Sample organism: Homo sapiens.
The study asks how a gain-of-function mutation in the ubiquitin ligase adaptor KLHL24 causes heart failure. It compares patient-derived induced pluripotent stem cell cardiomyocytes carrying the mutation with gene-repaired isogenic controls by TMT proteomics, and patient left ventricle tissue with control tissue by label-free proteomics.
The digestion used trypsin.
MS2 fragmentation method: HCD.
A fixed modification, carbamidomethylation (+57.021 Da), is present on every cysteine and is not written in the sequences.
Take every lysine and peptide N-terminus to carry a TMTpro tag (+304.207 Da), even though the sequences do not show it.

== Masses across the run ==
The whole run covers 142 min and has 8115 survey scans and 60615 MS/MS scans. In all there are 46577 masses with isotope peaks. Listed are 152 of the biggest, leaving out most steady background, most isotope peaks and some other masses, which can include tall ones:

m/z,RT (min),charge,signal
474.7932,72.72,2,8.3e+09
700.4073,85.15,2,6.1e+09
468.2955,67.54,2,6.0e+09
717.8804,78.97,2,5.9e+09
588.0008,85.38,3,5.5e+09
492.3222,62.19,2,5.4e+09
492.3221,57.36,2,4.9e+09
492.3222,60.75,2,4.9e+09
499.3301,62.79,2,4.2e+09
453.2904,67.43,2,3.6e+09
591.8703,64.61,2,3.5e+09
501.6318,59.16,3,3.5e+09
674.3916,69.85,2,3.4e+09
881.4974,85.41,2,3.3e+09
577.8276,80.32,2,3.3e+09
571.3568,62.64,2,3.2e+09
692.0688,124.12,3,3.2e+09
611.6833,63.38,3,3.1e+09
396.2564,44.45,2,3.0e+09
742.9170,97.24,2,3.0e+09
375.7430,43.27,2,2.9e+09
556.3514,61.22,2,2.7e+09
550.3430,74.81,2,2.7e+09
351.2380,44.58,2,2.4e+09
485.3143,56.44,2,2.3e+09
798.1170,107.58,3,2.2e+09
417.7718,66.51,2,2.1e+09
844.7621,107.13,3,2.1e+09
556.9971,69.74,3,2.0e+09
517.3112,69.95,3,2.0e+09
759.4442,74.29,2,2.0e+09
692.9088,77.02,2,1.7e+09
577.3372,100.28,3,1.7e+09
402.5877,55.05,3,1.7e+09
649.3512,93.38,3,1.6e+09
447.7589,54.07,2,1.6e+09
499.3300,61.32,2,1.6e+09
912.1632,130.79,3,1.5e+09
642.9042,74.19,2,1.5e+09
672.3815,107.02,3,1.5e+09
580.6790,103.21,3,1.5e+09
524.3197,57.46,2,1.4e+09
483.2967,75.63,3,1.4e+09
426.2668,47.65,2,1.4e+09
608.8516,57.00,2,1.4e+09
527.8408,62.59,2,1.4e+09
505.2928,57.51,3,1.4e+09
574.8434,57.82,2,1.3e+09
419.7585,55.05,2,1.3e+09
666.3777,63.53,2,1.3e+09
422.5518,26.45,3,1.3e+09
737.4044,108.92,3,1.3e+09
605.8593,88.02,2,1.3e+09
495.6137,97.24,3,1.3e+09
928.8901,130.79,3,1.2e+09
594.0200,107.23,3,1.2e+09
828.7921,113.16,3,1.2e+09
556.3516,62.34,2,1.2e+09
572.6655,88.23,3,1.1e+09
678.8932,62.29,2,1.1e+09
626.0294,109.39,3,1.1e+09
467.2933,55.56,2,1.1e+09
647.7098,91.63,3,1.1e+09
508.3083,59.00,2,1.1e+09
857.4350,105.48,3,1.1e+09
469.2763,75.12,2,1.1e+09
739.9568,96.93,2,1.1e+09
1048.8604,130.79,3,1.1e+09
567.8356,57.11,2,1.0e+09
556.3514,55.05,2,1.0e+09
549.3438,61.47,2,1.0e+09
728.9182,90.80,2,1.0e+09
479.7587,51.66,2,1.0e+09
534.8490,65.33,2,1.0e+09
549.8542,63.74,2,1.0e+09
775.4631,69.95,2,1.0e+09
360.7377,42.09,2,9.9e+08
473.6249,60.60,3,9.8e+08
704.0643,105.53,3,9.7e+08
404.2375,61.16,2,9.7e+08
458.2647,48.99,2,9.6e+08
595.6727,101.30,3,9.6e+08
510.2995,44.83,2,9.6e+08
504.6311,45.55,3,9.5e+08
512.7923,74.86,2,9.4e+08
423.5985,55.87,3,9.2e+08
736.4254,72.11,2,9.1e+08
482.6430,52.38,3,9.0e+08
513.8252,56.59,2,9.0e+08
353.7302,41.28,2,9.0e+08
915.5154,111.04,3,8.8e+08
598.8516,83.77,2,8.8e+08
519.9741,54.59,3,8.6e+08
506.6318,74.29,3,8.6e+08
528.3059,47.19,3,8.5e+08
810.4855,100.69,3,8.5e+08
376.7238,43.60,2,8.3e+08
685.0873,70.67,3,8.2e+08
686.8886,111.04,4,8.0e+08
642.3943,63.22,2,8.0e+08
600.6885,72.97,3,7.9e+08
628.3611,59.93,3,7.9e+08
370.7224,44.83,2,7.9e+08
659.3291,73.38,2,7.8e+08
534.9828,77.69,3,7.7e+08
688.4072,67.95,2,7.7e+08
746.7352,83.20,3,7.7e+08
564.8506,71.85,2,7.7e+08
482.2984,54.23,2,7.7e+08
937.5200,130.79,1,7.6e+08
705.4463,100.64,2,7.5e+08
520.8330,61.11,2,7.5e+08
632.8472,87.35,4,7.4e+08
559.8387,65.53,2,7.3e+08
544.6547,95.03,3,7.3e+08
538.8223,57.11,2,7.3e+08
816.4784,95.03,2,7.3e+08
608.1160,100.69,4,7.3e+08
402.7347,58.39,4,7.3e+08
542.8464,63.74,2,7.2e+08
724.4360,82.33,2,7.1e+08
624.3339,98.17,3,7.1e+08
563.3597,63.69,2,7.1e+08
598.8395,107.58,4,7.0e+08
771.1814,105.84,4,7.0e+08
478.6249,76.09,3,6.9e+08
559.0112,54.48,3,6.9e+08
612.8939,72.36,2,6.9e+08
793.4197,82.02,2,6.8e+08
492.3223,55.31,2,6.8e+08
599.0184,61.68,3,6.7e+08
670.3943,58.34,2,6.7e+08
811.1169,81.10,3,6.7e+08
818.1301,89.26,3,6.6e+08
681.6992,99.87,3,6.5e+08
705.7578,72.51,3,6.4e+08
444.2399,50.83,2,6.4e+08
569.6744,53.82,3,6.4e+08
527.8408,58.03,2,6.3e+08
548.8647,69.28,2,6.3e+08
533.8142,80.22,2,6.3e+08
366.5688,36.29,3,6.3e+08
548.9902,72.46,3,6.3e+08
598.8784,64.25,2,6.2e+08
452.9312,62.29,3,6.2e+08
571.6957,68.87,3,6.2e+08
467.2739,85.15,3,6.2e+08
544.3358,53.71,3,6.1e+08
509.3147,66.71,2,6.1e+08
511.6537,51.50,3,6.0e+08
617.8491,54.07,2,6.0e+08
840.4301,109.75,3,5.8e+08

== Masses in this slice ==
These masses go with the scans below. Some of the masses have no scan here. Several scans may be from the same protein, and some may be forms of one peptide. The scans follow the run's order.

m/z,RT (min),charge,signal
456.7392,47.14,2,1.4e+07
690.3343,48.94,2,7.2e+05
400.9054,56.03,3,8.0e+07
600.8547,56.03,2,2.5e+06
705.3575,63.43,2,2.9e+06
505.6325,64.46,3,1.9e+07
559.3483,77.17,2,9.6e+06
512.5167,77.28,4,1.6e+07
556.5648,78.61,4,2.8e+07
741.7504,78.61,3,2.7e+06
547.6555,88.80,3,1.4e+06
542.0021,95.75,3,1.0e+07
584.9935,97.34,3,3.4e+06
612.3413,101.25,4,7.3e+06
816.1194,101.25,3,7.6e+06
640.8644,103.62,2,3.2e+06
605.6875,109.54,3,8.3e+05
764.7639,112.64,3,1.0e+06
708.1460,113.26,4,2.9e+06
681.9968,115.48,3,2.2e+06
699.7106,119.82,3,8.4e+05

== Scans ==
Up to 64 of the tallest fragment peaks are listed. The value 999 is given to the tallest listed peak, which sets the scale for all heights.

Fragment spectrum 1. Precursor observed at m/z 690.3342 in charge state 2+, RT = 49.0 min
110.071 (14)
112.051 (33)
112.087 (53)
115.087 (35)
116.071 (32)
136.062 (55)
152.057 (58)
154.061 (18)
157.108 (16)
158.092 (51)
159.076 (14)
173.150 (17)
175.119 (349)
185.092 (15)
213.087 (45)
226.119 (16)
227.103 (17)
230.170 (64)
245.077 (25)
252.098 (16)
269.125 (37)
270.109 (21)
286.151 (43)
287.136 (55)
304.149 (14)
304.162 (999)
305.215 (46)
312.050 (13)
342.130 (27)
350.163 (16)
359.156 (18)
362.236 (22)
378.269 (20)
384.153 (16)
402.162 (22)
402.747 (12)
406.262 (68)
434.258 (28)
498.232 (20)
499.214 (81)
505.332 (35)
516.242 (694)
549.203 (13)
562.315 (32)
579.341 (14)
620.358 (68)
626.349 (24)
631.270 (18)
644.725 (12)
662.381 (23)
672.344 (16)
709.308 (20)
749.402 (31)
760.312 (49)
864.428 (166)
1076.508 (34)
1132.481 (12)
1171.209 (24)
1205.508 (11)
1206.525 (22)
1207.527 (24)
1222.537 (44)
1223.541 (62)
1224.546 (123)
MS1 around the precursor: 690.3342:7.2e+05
Annotation: 112.087 [imm. R-NH3], 157.108 [y1-H2O], 158.092 [y1-NH3], 175.119 [y1], 185.092 [DP-CO internal], 213.087 [DP internal], 245.077 [DE internal], 286.151 [y2-H2O], 287.136 [y2-NH3], 304.162 [y2], 305.215 [cleaved tag], 342.130 [EDP internal], 378.269 [a1], 402.162 [y3-NH3], 406.262 [b1], 498.232 [y4-H2O], 499.214 [y4-NH3], 505.332 [b2], 516.242 [y4], 620.358 [b3], 631.270 [y5], 749.402 [b4], 760.312 [y6], 864.428 [b5], 1076.508 [b7]
Leading candidate: TVDEDPDER
Posterior probability: 99%

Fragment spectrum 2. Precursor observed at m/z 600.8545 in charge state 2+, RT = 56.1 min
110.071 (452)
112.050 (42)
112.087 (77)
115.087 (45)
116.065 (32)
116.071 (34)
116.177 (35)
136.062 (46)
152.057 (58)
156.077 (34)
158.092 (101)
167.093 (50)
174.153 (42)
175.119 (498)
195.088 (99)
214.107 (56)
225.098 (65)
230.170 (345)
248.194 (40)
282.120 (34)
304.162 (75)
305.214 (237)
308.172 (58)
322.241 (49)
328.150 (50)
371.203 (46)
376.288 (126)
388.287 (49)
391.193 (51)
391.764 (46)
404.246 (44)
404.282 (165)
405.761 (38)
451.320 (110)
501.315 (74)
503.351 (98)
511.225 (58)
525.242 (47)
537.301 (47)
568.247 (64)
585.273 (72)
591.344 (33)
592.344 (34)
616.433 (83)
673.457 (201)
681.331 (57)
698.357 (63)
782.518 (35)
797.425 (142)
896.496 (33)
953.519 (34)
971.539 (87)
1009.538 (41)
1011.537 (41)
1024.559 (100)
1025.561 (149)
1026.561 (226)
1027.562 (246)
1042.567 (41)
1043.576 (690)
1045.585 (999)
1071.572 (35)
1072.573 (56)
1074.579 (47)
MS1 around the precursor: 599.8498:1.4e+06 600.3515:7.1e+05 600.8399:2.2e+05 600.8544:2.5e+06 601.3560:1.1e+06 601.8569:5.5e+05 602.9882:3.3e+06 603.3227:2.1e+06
Annotation: 110.071 [imm. H], 112.087 [imm. R-NH3], 158.092 [y1-NH3], 175.119 [y1], 282.120 [GHS internal], 304.162 [y2], 305.214 [cleaved tag], 308.172 [LGH internal], 376.288 [a1], 391.193 [y3], 404.282 [b1], 405.761 [b5^2+], 503.351 [b2], 511.225 [y4-NH3], 568.247 [y5-NH3], 585.273 [y5], 592.344 [prec-NH3^2+], 616.433 [b3], 673.457 [b4], 681.331 [y6-NH3], 698.357 [y6], 797.425 [y7]
Leading candidate: VVLGHSER
Posterior probability: 99%

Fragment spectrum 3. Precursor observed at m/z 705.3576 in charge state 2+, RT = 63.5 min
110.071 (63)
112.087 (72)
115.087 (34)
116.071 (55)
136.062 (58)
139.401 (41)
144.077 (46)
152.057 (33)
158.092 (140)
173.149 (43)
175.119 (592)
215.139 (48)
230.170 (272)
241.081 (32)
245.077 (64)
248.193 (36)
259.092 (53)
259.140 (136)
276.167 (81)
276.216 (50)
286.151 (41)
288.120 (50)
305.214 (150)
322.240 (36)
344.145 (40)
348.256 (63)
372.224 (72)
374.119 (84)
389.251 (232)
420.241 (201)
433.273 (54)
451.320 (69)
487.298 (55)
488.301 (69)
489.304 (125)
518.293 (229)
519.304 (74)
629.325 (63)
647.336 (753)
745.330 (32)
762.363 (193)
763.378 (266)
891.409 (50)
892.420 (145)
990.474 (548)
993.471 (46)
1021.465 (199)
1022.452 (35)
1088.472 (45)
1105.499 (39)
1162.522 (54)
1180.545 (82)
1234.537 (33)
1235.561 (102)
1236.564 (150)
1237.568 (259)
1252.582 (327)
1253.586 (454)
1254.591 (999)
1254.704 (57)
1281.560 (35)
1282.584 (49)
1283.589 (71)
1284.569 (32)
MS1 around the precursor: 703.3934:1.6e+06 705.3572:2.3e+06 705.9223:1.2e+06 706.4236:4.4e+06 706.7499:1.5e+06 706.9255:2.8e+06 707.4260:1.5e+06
Annotation: 112.087 [imm. R-NH3], 158.092 [y1-NH3], 175.119 [y1], 215.139 [LT internal], 241.081 [EE-H2O internal], 245.077 [ED internal], 259.092 [EE internal], 259.140 [y2-NH3], 276.167 [y2], 305.214 [cleaved tag], 344.145 [VED internal], 372.224 [y3-NH3], 374.119 [EDE internal], 389.251 [y3], 420.241 [b1], 518.293 [y4], 629.325 [y5-H2O], 647.336 [y5], 745.330 [y6-NH3], 762.363 [y6], 763.378 [b4], 891.409 [y7], 892.420 [b5], 990.474 [y8], 993.471 [a6], 1021.465 [b6]
Leading candidate: DVEDEELTR
Posterior probability: 99%

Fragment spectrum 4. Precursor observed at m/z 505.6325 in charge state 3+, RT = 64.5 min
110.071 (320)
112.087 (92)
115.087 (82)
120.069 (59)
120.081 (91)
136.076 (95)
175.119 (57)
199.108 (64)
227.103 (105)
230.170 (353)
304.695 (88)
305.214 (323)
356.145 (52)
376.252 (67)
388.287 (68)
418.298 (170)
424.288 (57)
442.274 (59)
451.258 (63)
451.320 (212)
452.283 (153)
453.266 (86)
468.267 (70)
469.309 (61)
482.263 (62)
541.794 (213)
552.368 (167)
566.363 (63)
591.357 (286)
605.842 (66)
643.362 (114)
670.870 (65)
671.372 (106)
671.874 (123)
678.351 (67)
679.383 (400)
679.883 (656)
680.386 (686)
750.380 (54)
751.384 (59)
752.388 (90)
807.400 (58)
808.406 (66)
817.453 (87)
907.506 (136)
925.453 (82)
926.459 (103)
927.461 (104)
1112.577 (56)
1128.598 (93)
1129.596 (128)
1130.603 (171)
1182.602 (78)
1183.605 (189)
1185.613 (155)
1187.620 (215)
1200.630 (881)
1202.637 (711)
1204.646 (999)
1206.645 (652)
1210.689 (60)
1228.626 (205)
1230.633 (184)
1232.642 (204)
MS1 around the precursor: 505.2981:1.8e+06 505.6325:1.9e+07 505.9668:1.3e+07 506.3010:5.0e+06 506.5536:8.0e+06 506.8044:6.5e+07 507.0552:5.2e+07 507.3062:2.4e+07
Annotation: 112.087 [imm. R-NH3], 120.081 [imm. F], 304.695 [b2^2+], 305.214 [cleaved tag], 424.288 [a1], 451.320 [y1], 452.283 [b1], 482.263 [b5^2+], 552.368 [y2], 591.357 [b2-NH3], 817.453 [b4-NH3], 907.506 [y5]
Leading candidate: FRPEETK
Posterior probability: 90%

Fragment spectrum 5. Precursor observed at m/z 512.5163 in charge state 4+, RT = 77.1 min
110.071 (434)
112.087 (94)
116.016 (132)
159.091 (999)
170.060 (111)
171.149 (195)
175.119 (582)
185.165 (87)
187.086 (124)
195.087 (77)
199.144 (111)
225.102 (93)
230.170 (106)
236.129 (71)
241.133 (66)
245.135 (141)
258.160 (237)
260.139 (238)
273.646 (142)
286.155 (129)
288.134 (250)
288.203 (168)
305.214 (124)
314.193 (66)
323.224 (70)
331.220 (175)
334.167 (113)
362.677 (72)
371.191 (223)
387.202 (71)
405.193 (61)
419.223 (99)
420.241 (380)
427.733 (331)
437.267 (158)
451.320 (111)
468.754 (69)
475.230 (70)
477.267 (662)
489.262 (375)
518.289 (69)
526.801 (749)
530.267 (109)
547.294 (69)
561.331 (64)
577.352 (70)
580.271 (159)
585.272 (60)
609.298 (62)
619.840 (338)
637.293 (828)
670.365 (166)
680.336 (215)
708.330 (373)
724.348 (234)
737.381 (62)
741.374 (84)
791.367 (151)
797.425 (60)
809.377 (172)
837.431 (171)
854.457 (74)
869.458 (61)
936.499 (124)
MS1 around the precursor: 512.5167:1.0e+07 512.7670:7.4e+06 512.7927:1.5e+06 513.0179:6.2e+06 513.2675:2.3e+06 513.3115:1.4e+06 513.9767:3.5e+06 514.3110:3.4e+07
Annotation: 110.071 [imm. H], 112.087 [imm. R-NH3], 159.091 [imm. W], 171.149 [VV-CO internal], 175.119 [y1], 195.087 [GH internal], 199.144 [VV internal], 258.160 [WV-CO internal], 260.139 [TW-CO internal], 286.155 [WV internal], 288.134 [TW internal], 305.214 [cleaved tag], 314.193 [y2-NH3], 331.220 [y2], 334.167 [y5-NH3^2+], 362.677 [y6-NH3^2+], 371.191 [y6^2+], 387.202 [TWV internal], 419.223 [y7-NH3^2+], 420.241 [b1], 427.733 [y7^2+], 468.754 [y8-NH3^2+], 477.267 [y8^2+], 518.289 [y9-NH3^2+], 526.801 [y9^2+], 530.267 [y4-NH3], 547.294 [y4], 580.271 [b2], 609.298 [a3], 619.840 [y10^2+], 637.293 [b3], 670.365 [y11^2+], 680.336 [a4], 708.330 [b4], 724.348 [y6-NH3], 741.374 [y6], 791.367 [b5-H2O], 809.377 [b5], 837.431 [y7-NH3], 854.457 [y7], 936.499 [y8-NH3]
Leading candidate: DCGATWVVLGHSERR
Posterior probability: 99%

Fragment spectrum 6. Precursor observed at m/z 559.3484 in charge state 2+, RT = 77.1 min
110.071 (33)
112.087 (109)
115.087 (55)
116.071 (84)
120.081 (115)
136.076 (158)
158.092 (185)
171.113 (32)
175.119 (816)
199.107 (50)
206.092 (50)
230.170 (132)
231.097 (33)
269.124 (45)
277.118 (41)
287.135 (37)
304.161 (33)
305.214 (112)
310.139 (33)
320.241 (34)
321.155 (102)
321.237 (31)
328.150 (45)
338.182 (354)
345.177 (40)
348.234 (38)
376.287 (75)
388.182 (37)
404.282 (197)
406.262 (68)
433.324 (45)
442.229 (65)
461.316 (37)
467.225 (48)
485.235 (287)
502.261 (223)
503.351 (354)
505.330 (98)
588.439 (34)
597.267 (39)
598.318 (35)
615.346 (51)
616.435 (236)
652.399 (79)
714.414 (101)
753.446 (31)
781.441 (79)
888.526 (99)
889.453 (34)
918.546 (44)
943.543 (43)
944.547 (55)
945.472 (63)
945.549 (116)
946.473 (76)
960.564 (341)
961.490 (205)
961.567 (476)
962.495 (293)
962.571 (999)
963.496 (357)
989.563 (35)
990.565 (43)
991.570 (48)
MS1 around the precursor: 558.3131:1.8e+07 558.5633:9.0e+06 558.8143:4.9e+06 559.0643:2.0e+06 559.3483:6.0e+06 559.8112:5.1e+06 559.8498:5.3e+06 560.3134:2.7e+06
Annotation: 112.087 [imm. R-NH3], 158.092 [y1-NH3], 175.119 [y1], 287.135 [y2-NH3], 304.161 [y2], 305.214 [cleaved tag], 310.139 [PTE-H2O internal], 328.150 [PTE internal], 376.287 [a1], 388.182 [y3-NH3], 404.282 [b1], 485.235 [y4-NH3], 502.261 [y4], 503.351 [b2], 588.439 [a3], 598.318 [y5-NH3], 615.346 [y5], 616.435 [b3], 714.414 [y6]
Leading candidate: VVIPTER
Posterior probability: 98%

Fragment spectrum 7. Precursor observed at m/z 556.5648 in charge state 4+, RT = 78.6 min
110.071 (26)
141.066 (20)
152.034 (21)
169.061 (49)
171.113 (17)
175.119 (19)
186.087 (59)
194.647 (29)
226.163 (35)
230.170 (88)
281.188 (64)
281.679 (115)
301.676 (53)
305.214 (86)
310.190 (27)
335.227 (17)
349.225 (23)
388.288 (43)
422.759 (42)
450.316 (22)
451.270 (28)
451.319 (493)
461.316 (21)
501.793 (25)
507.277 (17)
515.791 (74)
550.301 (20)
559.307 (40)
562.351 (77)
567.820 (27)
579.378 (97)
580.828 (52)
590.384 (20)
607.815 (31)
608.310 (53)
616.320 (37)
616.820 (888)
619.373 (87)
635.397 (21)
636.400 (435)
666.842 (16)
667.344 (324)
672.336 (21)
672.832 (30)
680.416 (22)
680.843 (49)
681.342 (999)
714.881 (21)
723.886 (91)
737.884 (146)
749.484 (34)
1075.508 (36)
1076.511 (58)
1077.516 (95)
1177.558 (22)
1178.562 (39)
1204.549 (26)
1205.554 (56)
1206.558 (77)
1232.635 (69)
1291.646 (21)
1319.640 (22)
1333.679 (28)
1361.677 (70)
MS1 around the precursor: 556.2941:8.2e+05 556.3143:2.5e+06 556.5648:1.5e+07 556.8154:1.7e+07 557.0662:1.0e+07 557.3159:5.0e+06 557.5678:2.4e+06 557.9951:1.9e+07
Annotation: 110.071 [imm. H], 171.113 [IG internal], 186.087 [GQ internal], 226.163 [y1^2+], 281.679 [y2-NH3^2+], 305.214 [cleaved tag], 310.190 [y3-NH3^2+], 349.225 [b3^2+], 422.759 [b4^2+], 451.270 [b5^2+], 451.319 [y1], 461.316 [b1], 507.277 [b6-NH3^2+], 515.791 [b6^2+], 550.301 [b7-H2O^2+], 559.307 [b7^2+], 562.351 [y2-NH3], 579.378 [y2], 607.815 [b8-H2O^2+], 608.310 [b8-NH3^2+], 616.820 [b8^2+], 619.373 [y3-NH3], 636.400 [y3], 672.336 [b9-H2O^2+], 672.832 [b9-NH3^2+], 680.416 [b3-NH3], 681.342 [b9^2+], 737.884 [b10^2+], 749.484 [y4], 1232.635 [b8], 1333.679 [a9], 1361.677 [b9]
Leading candidate: RHVFGESDELIGQK
Posterior probability: 99%

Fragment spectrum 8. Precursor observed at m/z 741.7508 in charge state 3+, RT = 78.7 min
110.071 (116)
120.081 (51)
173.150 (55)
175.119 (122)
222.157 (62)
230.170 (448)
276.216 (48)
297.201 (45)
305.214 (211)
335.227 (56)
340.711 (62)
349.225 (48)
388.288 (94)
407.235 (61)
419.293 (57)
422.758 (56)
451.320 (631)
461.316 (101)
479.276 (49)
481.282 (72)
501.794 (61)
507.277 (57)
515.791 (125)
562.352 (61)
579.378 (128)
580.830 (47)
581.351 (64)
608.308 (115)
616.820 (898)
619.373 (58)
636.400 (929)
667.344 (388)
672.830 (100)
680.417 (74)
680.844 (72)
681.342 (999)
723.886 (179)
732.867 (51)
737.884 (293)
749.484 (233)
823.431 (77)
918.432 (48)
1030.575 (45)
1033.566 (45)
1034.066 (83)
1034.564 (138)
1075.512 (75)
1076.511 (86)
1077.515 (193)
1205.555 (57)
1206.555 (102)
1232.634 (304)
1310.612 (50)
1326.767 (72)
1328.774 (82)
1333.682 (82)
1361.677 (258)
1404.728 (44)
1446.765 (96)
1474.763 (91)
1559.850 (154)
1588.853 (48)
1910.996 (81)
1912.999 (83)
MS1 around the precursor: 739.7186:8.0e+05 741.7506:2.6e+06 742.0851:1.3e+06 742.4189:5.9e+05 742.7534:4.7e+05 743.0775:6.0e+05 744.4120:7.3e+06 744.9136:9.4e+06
The same neutral mass as scan 7, in a different charge state and at about the same time. Recurring here: scan 7's b8^2+, b9, b9^2+, b10^2+, y1, y2, y3 and y4.
Annotation: 110.071 [imm. H], 120.081 [imm. F], 305.214 [cleaved tag], 340.711 [b3-NH3^2+], 349.225 [b3^2+], 422.758 [b4^2+], 451.320 [y1], 461.316 [b1], 507.277 [b6-NH3^2+], 515.791 [b6^2+], 562.352 [y2-NH3], 579.378 [y2], 581.351 [b2-NH3], 608.308 [b8-NH3^2+], 616.820 [b8^2+], 619.373 [y3-NH3], 636.400 [y3], 672.830 [b9-NH3^2+], 680.417 [b3-NH3], 681.342 [b9^2+], 737.884 [b10^2+], 749.484 [y4], 1030.575 [b6], 1232.634 [b8], 1333.682 [a9], 1361.677 [b9], 1446.765 [a10], 1474.763 [b10]
Leading candidate: RHVFGESDELIGQK
Posterior probability: 99%

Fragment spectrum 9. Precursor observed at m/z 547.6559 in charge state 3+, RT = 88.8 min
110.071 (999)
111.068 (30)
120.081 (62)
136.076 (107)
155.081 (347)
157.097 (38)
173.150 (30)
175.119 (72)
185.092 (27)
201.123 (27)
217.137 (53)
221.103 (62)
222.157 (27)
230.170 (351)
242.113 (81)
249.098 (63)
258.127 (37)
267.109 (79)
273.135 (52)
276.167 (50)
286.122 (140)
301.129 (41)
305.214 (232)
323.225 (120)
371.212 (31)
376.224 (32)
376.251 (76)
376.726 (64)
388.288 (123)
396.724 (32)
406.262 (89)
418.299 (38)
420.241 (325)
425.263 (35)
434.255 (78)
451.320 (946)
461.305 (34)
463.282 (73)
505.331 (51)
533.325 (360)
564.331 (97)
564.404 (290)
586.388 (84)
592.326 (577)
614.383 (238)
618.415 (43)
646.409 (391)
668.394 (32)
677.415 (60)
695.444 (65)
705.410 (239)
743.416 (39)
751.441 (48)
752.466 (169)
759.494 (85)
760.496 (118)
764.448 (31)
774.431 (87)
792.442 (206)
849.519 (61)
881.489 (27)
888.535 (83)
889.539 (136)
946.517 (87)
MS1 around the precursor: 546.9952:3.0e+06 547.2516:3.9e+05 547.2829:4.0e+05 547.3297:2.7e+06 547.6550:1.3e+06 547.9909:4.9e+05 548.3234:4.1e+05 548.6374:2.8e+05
Annotation: 242.113 [SPG internal], 286.122 [PGM internal], 305.214 [cleaved tag], 406.262 [b1], 425.263 [y5^2+], 451.320 [y1], 463.282 [b2], 564.331 [a3], 564.404 [y2], 592.326 [b3], 677.415 [a4], 695.444 [y3], 705.410 [b4], 752.466 [y4], 764.448 [a5], 774.431 [b5-H2O], 792.442 [b5], 849.519 [y5], 946.517 [b7]
Leading candidate: TGEISPGMIK
Posterior probability: 99%

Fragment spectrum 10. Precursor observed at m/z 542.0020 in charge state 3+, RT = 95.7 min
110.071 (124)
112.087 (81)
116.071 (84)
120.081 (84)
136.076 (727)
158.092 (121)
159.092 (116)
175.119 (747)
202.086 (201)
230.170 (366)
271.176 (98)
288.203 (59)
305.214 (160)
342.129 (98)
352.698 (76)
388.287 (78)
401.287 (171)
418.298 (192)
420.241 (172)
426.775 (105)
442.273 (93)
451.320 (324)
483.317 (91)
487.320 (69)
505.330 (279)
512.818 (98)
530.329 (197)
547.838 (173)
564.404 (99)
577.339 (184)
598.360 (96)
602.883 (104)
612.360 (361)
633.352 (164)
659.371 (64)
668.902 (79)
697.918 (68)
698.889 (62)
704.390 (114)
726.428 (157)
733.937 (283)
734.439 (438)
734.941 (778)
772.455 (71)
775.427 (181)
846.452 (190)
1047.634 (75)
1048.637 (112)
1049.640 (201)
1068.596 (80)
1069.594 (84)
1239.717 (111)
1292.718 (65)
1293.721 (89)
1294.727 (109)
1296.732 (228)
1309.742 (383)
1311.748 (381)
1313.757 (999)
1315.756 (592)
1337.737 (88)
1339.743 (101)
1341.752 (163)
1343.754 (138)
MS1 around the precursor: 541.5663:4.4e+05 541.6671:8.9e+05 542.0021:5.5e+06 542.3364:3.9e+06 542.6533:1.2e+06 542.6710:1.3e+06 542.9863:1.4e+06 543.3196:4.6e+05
Annotation: 112.087 [imm. R-NH3], 158.092 [y1-NH3], 175.119 [y1], 271.176 [y2-NH3], 288.203 [y2], 305.214 [cleaved tag], 401.287 [y3], 420.241 [b1], 426.775 [b2^2+], 483.317 [b3^2+], 530.329 [y4], 547.838 [b4^2+], 602.883 [y7^2+], 612.360 [b5^2+], 659.371 [y5], 668.902 [b6^2+], 772.455 [y6]
Leading candidate: DKLEEILR
Posterior probability: 90%
Runners-up: DKLEELIR (prob. 10%)

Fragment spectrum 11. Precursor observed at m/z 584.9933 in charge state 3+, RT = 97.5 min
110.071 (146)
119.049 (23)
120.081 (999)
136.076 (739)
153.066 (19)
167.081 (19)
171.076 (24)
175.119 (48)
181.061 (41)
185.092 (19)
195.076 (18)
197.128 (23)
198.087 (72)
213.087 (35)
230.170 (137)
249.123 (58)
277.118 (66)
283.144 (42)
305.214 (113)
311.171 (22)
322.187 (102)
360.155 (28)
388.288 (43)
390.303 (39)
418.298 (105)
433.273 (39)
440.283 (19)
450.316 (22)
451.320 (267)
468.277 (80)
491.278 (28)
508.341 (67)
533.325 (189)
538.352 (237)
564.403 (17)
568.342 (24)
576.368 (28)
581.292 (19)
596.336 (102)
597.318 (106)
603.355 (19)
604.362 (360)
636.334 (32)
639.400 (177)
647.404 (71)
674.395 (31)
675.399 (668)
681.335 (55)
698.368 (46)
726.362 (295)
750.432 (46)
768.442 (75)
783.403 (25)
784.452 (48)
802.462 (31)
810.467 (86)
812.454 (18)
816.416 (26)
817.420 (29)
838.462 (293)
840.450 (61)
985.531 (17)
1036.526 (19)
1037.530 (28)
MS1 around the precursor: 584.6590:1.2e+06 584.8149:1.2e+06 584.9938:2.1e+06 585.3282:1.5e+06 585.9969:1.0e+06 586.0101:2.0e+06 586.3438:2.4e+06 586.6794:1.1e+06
Annotation: 120.081 [imm. F], 136.076 [imm. Y], 249.123 [FE-CO internal], 277.118 [FE internal], 305.214 [cleaved tag], 390.303 [a1], 418.298 [b1], 451.320 [y1], 533.325 [b2], 538.352 [y2], 576.368 [a3], 604.362 [b3], 639.400 [y3], 647.404 [a4], 675.399 [b4], 750.432 [y4-H2O], 768.442 [y4], 810.467 [a5], 838.462 [b5], 985.531 [b6]
Leading candidate: IDAAYFETSK
Posterior probability: 99%

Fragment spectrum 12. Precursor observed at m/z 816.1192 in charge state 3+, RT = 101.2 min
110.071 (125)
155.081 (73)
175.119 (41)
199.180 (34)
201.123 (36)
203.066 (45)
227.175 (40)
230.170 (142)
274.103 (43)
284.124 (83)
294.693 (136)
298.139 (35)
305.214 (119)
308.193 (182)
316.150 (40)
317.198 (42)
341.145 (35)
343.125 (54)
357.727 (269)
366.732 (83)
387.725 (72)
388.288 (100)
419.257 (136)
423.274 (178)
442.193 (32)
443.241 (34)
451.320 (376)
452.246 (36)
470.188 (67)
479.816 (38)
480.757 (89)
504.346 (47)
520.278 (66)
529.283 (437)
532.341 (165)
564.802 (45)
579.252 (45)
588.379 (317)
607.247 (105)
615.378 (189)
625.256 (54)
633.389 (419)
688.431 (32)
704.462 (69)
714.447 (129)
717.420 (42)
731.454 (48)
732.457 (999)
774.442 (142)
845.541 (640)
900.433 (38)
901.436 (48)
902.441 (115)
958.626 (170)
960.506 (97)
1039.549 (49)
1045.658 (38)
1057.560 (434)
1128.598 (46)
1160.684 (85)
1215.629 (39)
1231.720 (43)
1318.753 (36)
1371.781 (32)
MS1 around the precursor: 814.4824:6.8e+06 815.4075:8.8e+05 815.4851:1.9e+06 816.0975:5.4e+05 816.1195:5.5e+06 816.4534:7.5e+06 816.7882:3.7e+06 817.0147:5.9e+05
Annotation: 110.071 [imm. H], 155.081 [PG internal], 199.180 [IL-CO internal], 201.123 [TV internal], 203.066 [SD internal], 227.175 [IL internal], 274.103 [SDA internal], 284.124 [PGE internal], 294.693 [y2^2+], 298.139 [LSD-H2O internal], 305.214 [cleaved tag], 316.150 [LSD internal], 341.145 [PGEG internal], 387.725 [y4^2+], 419.257 [b1], 443.241 [y5-H2O^2+], 451.320 [y1], 452.246 [y5^2+], 470.188 [PGEGE internal], 480.757 [y6^2+], 504.346 [a2], 520.278 [y7-H2O^2+], 529.283 [y7^2+], 532.341 [b2], 564.802 [y8^2+], 588.379 [y2], 607.247 [PGEGEH internal], 615.378 [b3-H2O], 633.389 [b3], 704.462 [a4], 714.447 [b4-H2O], 717.420 [y3], 732.457 [b4], 774.442 [y4], 845.541 [b5], 958.626 [b6], 960.506 [y6], 1039.549 [y7-H2O], 1045.658 [b7], 1057.560 [y7], 1128.598 [y8], 1160.684 [b8], 1215.629 [y9], 1231.720 [b9], 1318.753 [b10], 1371.781 [b11-H2O]
Leading candidate: NLTVILSDASAPGEGEHK
Posterior probability: 99%

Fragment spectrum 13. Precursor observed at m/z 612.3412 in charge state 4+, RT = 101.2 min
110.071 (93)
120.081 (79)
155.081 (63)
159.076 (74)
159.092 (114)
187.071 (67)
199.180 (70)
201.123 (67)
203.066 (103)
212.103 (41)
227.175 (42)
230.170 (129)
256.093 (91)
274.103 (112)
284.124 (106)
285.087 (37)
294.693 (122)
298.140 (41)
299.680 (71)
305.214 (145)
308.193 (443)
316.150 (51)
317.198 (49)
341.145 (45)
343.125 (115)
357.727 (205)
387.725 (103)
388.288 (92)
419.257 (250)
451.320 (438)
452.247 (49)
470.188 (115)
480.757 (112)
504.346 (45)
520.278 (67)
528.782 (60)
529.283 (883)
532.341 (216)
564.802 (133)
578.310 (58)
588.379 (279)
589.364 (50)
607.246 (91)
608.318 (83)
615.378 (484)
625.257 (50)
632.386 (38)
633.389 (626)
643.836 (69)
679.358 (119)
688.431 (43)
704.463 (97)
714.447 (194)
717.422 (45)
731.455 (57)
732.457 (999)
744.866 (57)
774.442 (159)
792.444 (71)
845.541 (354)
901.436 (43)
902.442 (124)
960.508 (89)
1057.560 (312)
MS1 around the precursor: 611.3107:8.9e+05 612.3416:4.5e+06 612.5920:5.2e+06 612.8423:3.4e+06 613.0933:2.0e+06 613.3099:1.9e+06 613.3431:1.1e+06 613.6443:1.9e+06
Same neutral mass as scan 12, at another charge and at about the same time. Shared peaks include scan 12's y4, y4^2+, y5^2+, y6, y6^2+, y7, y7^2+ and y8^2+.
Annotation: 110.071 [imm. H], 155.081 [PG internal], 159.076 [AS internal], 187.071 [DA internal], 199.180 [IL-CO internal], 201.123 [TV internal], 203.066 [SD internal], 227.175 [IL internal], 256.093 [SDA-H2O internal], 274.103 [SDA internal], 284.124 [PGE internal], 294.693 [y2^2+], 298.140 [LSD-H2O internal], 305.214 [cleaved tag], 316.150 [LSD internal], 341.145 [PGEG internal], 387.725 [y4^2+], 419.257 [b1], 451.320 [y1], 452.247 [y5^2+], 470.188 [PGEGE internal], 480.757 [y6^2+], 504.346 [a2], 520.278 [y7-H2O^2+], 529.283 [y7^2+], 532.341 [b2], 564.802 [y8^2+], 588.379 [y2], 607.246 [PGEGEH internal], 608.318 [y9^2+], 615.378 [b3-H2O], 633.389 [b3], 643.836 [y10^2+], 704.463 [a4], 714.447 [b4-H2O], 717.422 [y3], 732.457 [b4], 744.866 [y12^2+], 774.442 [y4], 845.541 [b5], 960.508 [y6], 1057.560 [y7]
Leading candidate: NLTVILSDASAPGEGEHK
Posterior probability: 99%

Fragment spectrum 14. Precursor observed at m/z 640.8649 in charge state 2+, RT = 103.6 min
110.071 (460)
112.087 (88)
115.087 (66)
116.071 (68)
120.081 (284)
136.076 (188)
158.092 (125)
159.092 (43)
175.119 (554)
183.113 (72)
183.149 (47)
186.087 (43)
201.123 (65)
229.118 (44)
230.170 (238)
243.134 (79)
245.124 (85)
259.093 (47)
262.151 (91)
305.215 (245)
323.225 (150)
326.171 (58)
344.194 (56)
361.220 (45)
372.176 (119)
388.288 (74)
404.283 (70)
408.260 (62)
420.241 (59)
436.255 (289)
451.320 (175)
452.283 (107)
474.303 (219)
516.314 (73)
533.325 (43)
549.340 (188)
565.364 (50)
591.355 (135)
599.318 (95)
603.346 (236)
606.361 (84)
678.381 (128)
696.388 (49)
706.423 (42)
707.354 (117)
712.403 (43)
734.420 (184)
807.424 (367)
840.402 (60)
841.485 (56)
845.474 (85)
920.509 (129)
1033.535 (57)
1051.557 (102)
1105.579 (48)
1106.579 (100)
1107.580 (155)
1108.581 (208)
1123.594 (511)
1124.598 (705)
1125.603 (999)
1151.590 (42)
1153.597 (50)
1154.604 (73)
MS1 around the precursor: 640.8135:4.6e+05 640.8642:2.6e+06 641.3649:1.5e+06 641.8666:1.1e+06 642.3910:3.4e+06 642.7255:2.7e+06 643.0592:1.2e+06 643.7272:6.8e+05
Annotation: 112.087 [imm. R-NH3], 158.092 [y1-NH3], 175.119 [y1], 245.124 [y2-NH3], 262.151 [y2], 305.215 [cleaved tag], 344.194 [y3-NH3], 361.220 [y3], 372.176 [LEE internal], 408.260 [a1], 436.255 [b1], 474.303 [y4], 549.340 [b2], 603.346 [y5], 678.381 [b3], 807.424 [b4], 845.474 [y7], 920.509 [b5]
Leading candidate: MLEELVSR
Posterior probability: 99%

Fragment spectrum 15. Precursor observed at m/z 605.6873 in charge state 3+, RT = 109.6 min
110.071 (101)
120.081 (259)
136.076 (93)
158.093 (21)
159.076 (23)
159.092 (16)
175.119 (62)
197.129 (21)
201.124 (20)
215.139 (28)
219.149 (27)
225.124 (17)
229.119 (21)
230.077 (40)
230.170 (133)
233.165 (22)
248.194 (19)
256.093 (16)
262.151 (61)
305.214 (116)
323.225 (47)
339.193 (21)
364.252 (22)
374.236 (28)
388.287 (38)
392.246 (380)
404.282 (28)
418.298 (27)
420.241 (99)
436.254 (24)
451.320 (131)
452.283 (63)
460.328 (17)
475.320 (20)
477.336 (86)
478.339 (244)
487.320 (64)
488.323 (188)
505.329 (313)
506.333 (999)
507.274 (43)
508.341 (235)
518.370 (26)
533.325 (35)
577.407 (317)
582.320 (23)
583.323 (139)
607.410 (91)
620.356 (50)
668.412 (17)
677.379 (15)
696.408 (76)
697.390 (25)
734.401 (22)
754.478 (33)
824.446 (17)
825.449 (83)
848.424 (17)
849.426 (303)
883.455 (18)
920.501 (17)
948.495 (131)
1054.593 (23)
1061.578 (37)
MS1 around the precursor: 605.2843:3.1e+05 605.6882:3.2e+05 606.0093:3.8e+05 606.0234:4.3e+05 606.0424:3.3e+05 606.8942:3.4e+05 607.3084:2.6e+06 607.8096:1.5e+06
Annotation: 120.081 [imm. F], 230.077 [GGD internal], 305.214 [cleaved tag], 392.246 [a1], 420.241 [b1], 451.320 [y1], 507.274 [b2], 508.341 [y2], 607.410 [y3], 620.356 [b3], 677.379 [b4], 734.401 [b5], 754.478 [y4], 849.426 [b6], 920.501 [a7], 948.495 [b7], 1061.578 [b8]
Leading candidate: N[+0.9840]SLGGDVLFVGK
Posterior probability: 99%

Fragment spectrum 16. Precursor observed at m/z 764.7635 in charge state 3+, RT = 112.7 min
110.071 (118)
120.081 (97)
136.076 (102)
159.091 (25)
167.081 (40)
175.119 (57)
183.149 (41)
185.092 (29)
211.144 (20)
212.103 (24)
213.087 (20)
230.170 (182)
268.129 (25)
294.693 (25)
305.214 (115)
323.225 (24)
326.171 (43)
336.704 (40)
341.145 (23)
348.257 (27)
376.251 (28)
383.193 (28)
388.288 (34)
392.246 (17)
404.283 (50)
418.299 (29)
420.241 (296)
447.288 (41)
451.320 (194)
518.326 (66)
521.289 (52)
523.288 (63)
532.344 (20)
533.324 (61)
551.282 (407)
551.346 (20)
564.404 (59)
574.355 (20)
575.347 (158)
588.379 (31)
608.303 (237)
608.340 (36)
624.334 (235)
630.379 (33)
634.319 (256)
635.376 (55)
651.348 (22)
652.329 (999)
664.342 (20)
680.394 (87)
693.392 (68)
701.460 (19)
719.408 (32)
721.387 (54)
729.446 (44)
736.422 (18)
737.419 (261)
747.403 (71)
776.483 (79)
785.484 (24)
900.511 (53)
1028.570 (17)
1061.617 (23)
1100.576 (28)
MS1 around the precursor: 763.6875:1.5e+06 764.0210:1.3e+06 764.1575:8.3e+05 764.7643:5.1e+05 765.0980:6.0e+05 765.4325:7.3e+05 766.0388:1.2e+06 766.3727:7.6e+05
Annotation: 305.214 [cleaved tag], 348.257 [a1], 376.251 [b1], 447.288 [b2], 451.320 [y1], 518.326 [b3], 564.404 [y2], 575.347 [b4], 776.483 [y4], 785.484 [b6], 900.511 [b7], 1061.617 [y7], 1100.576 [b9-H2O]
Leading candidate: AAAGPLDMSLPSTPDIK
Posterior probability: 90%

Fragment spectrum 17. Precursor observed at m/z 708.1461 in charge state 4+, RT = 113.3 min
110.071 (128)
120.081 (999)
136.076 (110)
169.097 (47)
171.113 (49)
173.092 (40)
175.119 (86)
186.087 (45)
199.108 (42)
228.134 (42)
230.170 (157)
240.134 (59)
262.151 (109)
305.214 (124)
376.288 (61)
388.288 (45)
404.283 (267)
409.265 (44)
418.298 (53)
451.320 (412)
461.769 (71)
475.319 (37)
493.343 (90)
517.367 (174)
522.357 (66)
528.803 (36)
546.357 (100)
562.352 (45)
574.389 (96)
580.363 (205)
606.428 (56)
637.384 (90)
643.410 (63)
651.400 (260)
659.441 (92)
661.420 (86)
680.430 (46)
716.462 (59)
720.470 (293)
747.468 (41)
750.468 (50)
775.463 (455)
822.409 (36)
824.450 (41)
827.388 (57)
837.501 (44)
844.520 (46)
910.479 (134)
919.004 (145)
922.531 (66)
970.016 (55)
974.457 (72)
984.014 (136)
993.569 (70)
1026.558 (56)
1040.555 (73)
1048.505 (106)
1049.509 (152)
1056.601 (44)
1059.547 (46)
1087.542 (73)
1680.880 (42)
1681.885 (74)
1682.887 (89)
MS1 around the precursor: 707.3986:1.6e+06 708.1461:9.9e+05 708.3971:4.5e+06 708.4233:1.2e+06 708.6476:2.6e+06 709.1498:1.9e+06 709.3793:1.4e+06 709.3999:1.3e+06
Annotation: 120.081 [imm. F], 169.097 [AP internal], 171.113 [IG internal], 199.108 [PT internal], 305.214 [cleaved tag], 376.288 [a1], 404.283 [b1], 451.320 [y1], 517.367 [b2], 562.352 [y2-H2O], 574.389 [b3], 580.363 [y2], 643.410 [b4-H2O], 651.400 [y3], 661.420 [b4], 747.468 [a5], 750.468 [y4], 775.463 [b5], 910.479 [b14^2+], 919.004 [y13^2+], 922.531 [b6], 984.014 [b15^2+], 993.569 [b7], 1040.555 [b16^2+]
Leading candidate: VIGSNFAPTVERDEFLVAEK
Posterior probability: 99%

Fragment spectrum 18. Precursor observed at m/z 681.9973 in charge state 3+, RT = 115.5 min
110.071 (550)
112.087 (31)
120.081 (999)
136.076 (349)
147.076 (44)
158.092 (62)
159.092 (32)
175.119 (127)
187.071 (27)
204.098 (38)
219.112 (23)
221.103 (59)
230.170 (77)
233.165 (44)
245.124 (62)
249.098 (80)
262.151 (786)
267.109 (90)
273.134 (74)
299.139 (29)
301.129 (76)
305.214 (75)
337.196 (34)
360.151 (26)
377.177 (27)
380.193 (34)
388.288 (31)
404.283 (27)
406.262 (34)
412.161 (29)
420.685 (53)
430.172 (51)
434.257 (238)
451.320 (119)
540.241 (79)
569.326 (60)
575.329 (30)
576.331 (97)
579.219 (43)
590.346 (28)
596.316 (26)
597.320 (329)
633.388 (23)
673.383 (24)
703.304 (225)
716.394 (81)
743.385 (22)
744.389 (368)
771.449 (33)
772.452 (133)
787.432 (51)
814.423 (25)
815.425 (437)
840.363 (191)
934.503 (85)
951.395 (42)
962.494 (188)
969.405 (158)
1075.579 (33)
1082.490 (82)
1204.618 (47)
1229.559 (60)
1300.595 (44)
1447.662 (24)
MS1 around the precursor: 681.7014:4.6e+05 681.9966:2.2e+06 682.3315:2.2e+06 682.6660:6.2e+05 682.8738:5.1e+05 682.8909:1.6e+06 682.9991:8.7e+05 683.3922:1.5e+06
Annotation: 110.071 [imm. H], 112.087 [imm. R-NH3], 120.081 [imm. F], 136.076 [imm. Y], 158.092 [y1-NH3], 175.119 [y1], 219.112 [FA internal], 245.124 [y2-NH3], 249.098 [EH-H2O internal], 262.151 [y2], 267.109 [EH internal], 273.134 [HY-CO internal], 301.129 [HY internal], 305.214 [cleaved tag], 360.151 [y3-NH3], 377.177 [y3], 380.193 [IEH internal], 406.262 [a1], 412.161 [EHY-H2O internal], 420.685 [y6^2+], 430.172 [EHY internal], 434.257 [b1], 540.241 [y4], 569.326 [a2], 579.219 [HYYD internal], 597.320 [b2], 703.304 [y5], 716.394 [a3], 744.389 [b3], 787.432 [a4], 815.425 [b4], 840.363 [y6], 934.503 [a5], 951.395 [y7-H2O], 962.494 [b5], 969.405 [y7], 1075.579 [b6], 1082.490 [y8], 1204.618 [b7], 1229.559 [y9], 1300.595 [y10], 1447.662 [y11]
Leading candidate: EYFAFIEHYYDSR
Posterior probability: 99%

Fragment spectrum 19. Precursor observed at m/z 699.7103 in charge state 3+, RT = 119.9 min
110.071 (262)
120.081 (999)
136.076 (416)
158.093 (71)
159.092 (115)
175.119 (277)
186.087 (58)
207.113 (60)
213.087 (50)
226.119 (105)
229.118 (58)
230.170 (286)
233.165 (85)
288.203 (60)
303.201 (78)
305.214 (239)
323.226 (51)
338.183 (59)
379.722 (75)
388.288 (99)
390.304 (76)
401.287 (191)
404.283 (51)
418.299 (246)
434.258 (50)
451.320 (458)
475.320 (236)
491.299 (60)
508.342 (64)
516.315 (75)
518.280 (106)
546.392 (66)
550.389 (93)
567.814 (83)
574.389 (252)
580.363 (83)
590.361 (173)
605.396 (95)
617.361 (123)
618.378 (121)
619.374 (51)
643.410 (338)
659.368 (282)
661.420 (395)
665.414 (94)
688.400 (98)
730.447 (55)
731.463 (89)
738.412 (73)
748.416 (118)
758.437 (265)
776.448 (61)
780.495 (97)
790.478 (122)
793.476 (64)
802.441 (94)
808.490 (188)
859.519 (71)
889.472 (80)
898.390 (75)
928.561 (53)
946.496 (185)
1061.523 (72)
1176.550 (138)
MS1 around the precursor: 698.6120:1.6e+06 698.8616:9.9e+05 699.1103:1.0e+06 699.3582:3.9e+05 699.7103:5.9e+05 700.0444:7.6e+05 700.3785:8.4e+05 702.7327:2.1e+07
Annotation: 120.081 [imm. F], 158.093 [y1-NH3], 175.119 [y1], 186.087 [NA internal], 229.118 [ID internal], 288.203 [y2], 305.214 [cleaved tag], 390.304 [a1], 401.287 [y3], 418.299 [b1], 475.320 [b2], 516.315 [y4], 546.392 [a3], 574.389 [b3], 617.361 [y5], 643.410 [b4-H2O], 661.420 [b4], 688.400 [y6], 780.495 [a5], 790.478 [b5-H2O], 802.441 [y7], 808.490 [b5], 889.472 [y8], 946.496 [y9], 1061.523 [y10], 1176.550 [y11]
Leading candidate: IGVSFIDDGSNATDLLR
Posterior probability: 99%

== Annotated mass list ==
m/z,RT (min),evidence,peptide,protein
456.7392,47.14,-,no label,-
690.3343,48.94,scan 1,TVDEDPDER,ATF7
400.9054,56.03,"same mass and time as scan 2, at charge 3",VVLGHSER,TPI1
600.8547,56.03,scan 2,VVLGHSER,TPI1
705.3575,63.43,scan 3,DVEDEELTR,RBM45
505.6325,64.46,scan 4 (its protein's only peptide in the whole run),FRPEETK,MRPL2 (rests on one peptide)
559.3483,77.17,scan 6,VVIPTER,U2SURP
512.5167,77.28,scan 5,DCGATWVVLGHSERR,TPI1
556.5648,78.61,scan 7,RHVFGESDELIGQK,TPI1
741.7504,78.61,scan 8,RHVFGESDELIGQK,TPI1
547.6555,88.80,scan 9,TGEISPGMIK,TPI1
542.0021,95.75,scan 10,DKLEEILR,U2SURP (or a close relative)
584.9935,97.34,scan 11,IDAAYFETSK,TUBGCP3
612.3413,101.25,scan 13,NLTVILSDASAPGEGEHK,XRN2
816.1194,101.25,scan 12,NLTVILSDASAPGEGEHK,XRN2
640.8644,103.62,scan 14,MLEELVSR,TBC1D22A
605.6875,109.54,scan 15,N[+0.9840]SLGGDVLFVGK,XRN2
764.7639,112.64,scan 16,AAAGPLDMSLPSTPDIK,ATF7
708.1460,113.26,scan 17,VIGSNFAPTVERDEFLVAEK,TUBGCP3
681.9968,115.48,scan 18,EYFAFIEHYYDSR,TBC1D22A
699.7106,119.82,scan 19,IGVSFIDDGSNATDLLR,RBM45

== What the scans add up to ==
- Scans 1 and 16: 2 peptides of Cyclic AMP-dependent transcription factor ATF-7 (ATF7, P17544). These scans cover residues 89-105 and 326-334 of its 483 residues.
- Scans 2, 5, 7, 8 and 9: 4 peptides of Triosephosphate isomerase (TPI1, P60174). These scans cover residues 76-113 of its 249 residues.
- Scans 3 and 19: 2 peptides of RNA-binding protein 45 (RBM45, Q8IUH3). These scans cover residues 114-122 and 317-333 of its 476 residues.
- Scans 6 and 10: 2 peptides of U2 snRNP-associated SURP motif-containing protein (U2SURP, O15042). These scans cover residues 419-425 and 540-547 of its 1029 residues. 1 of the peptides could also come from a close relative.
- Scans 11 and 17: 2 peptides of Gamma-tubulin complex component 3 (TUBGCP3, Q96CW5). These scans cover residues 38-57 and 534-543 of its 907 residues.
- Scans 12, 13 and 15: 2 peptides of 5'-3' exoribonuclease 2 (XRN2, Q9H0D6). These scans cover residues 190-207 and 677-688 of its 950 residues.
- Scans 14 and 18: 2 peptides of TBC1 domain family member 22A (TBC1D22A, Q8WUA7). These scans cover residues 256-268 and 391-398 of its 517 residues.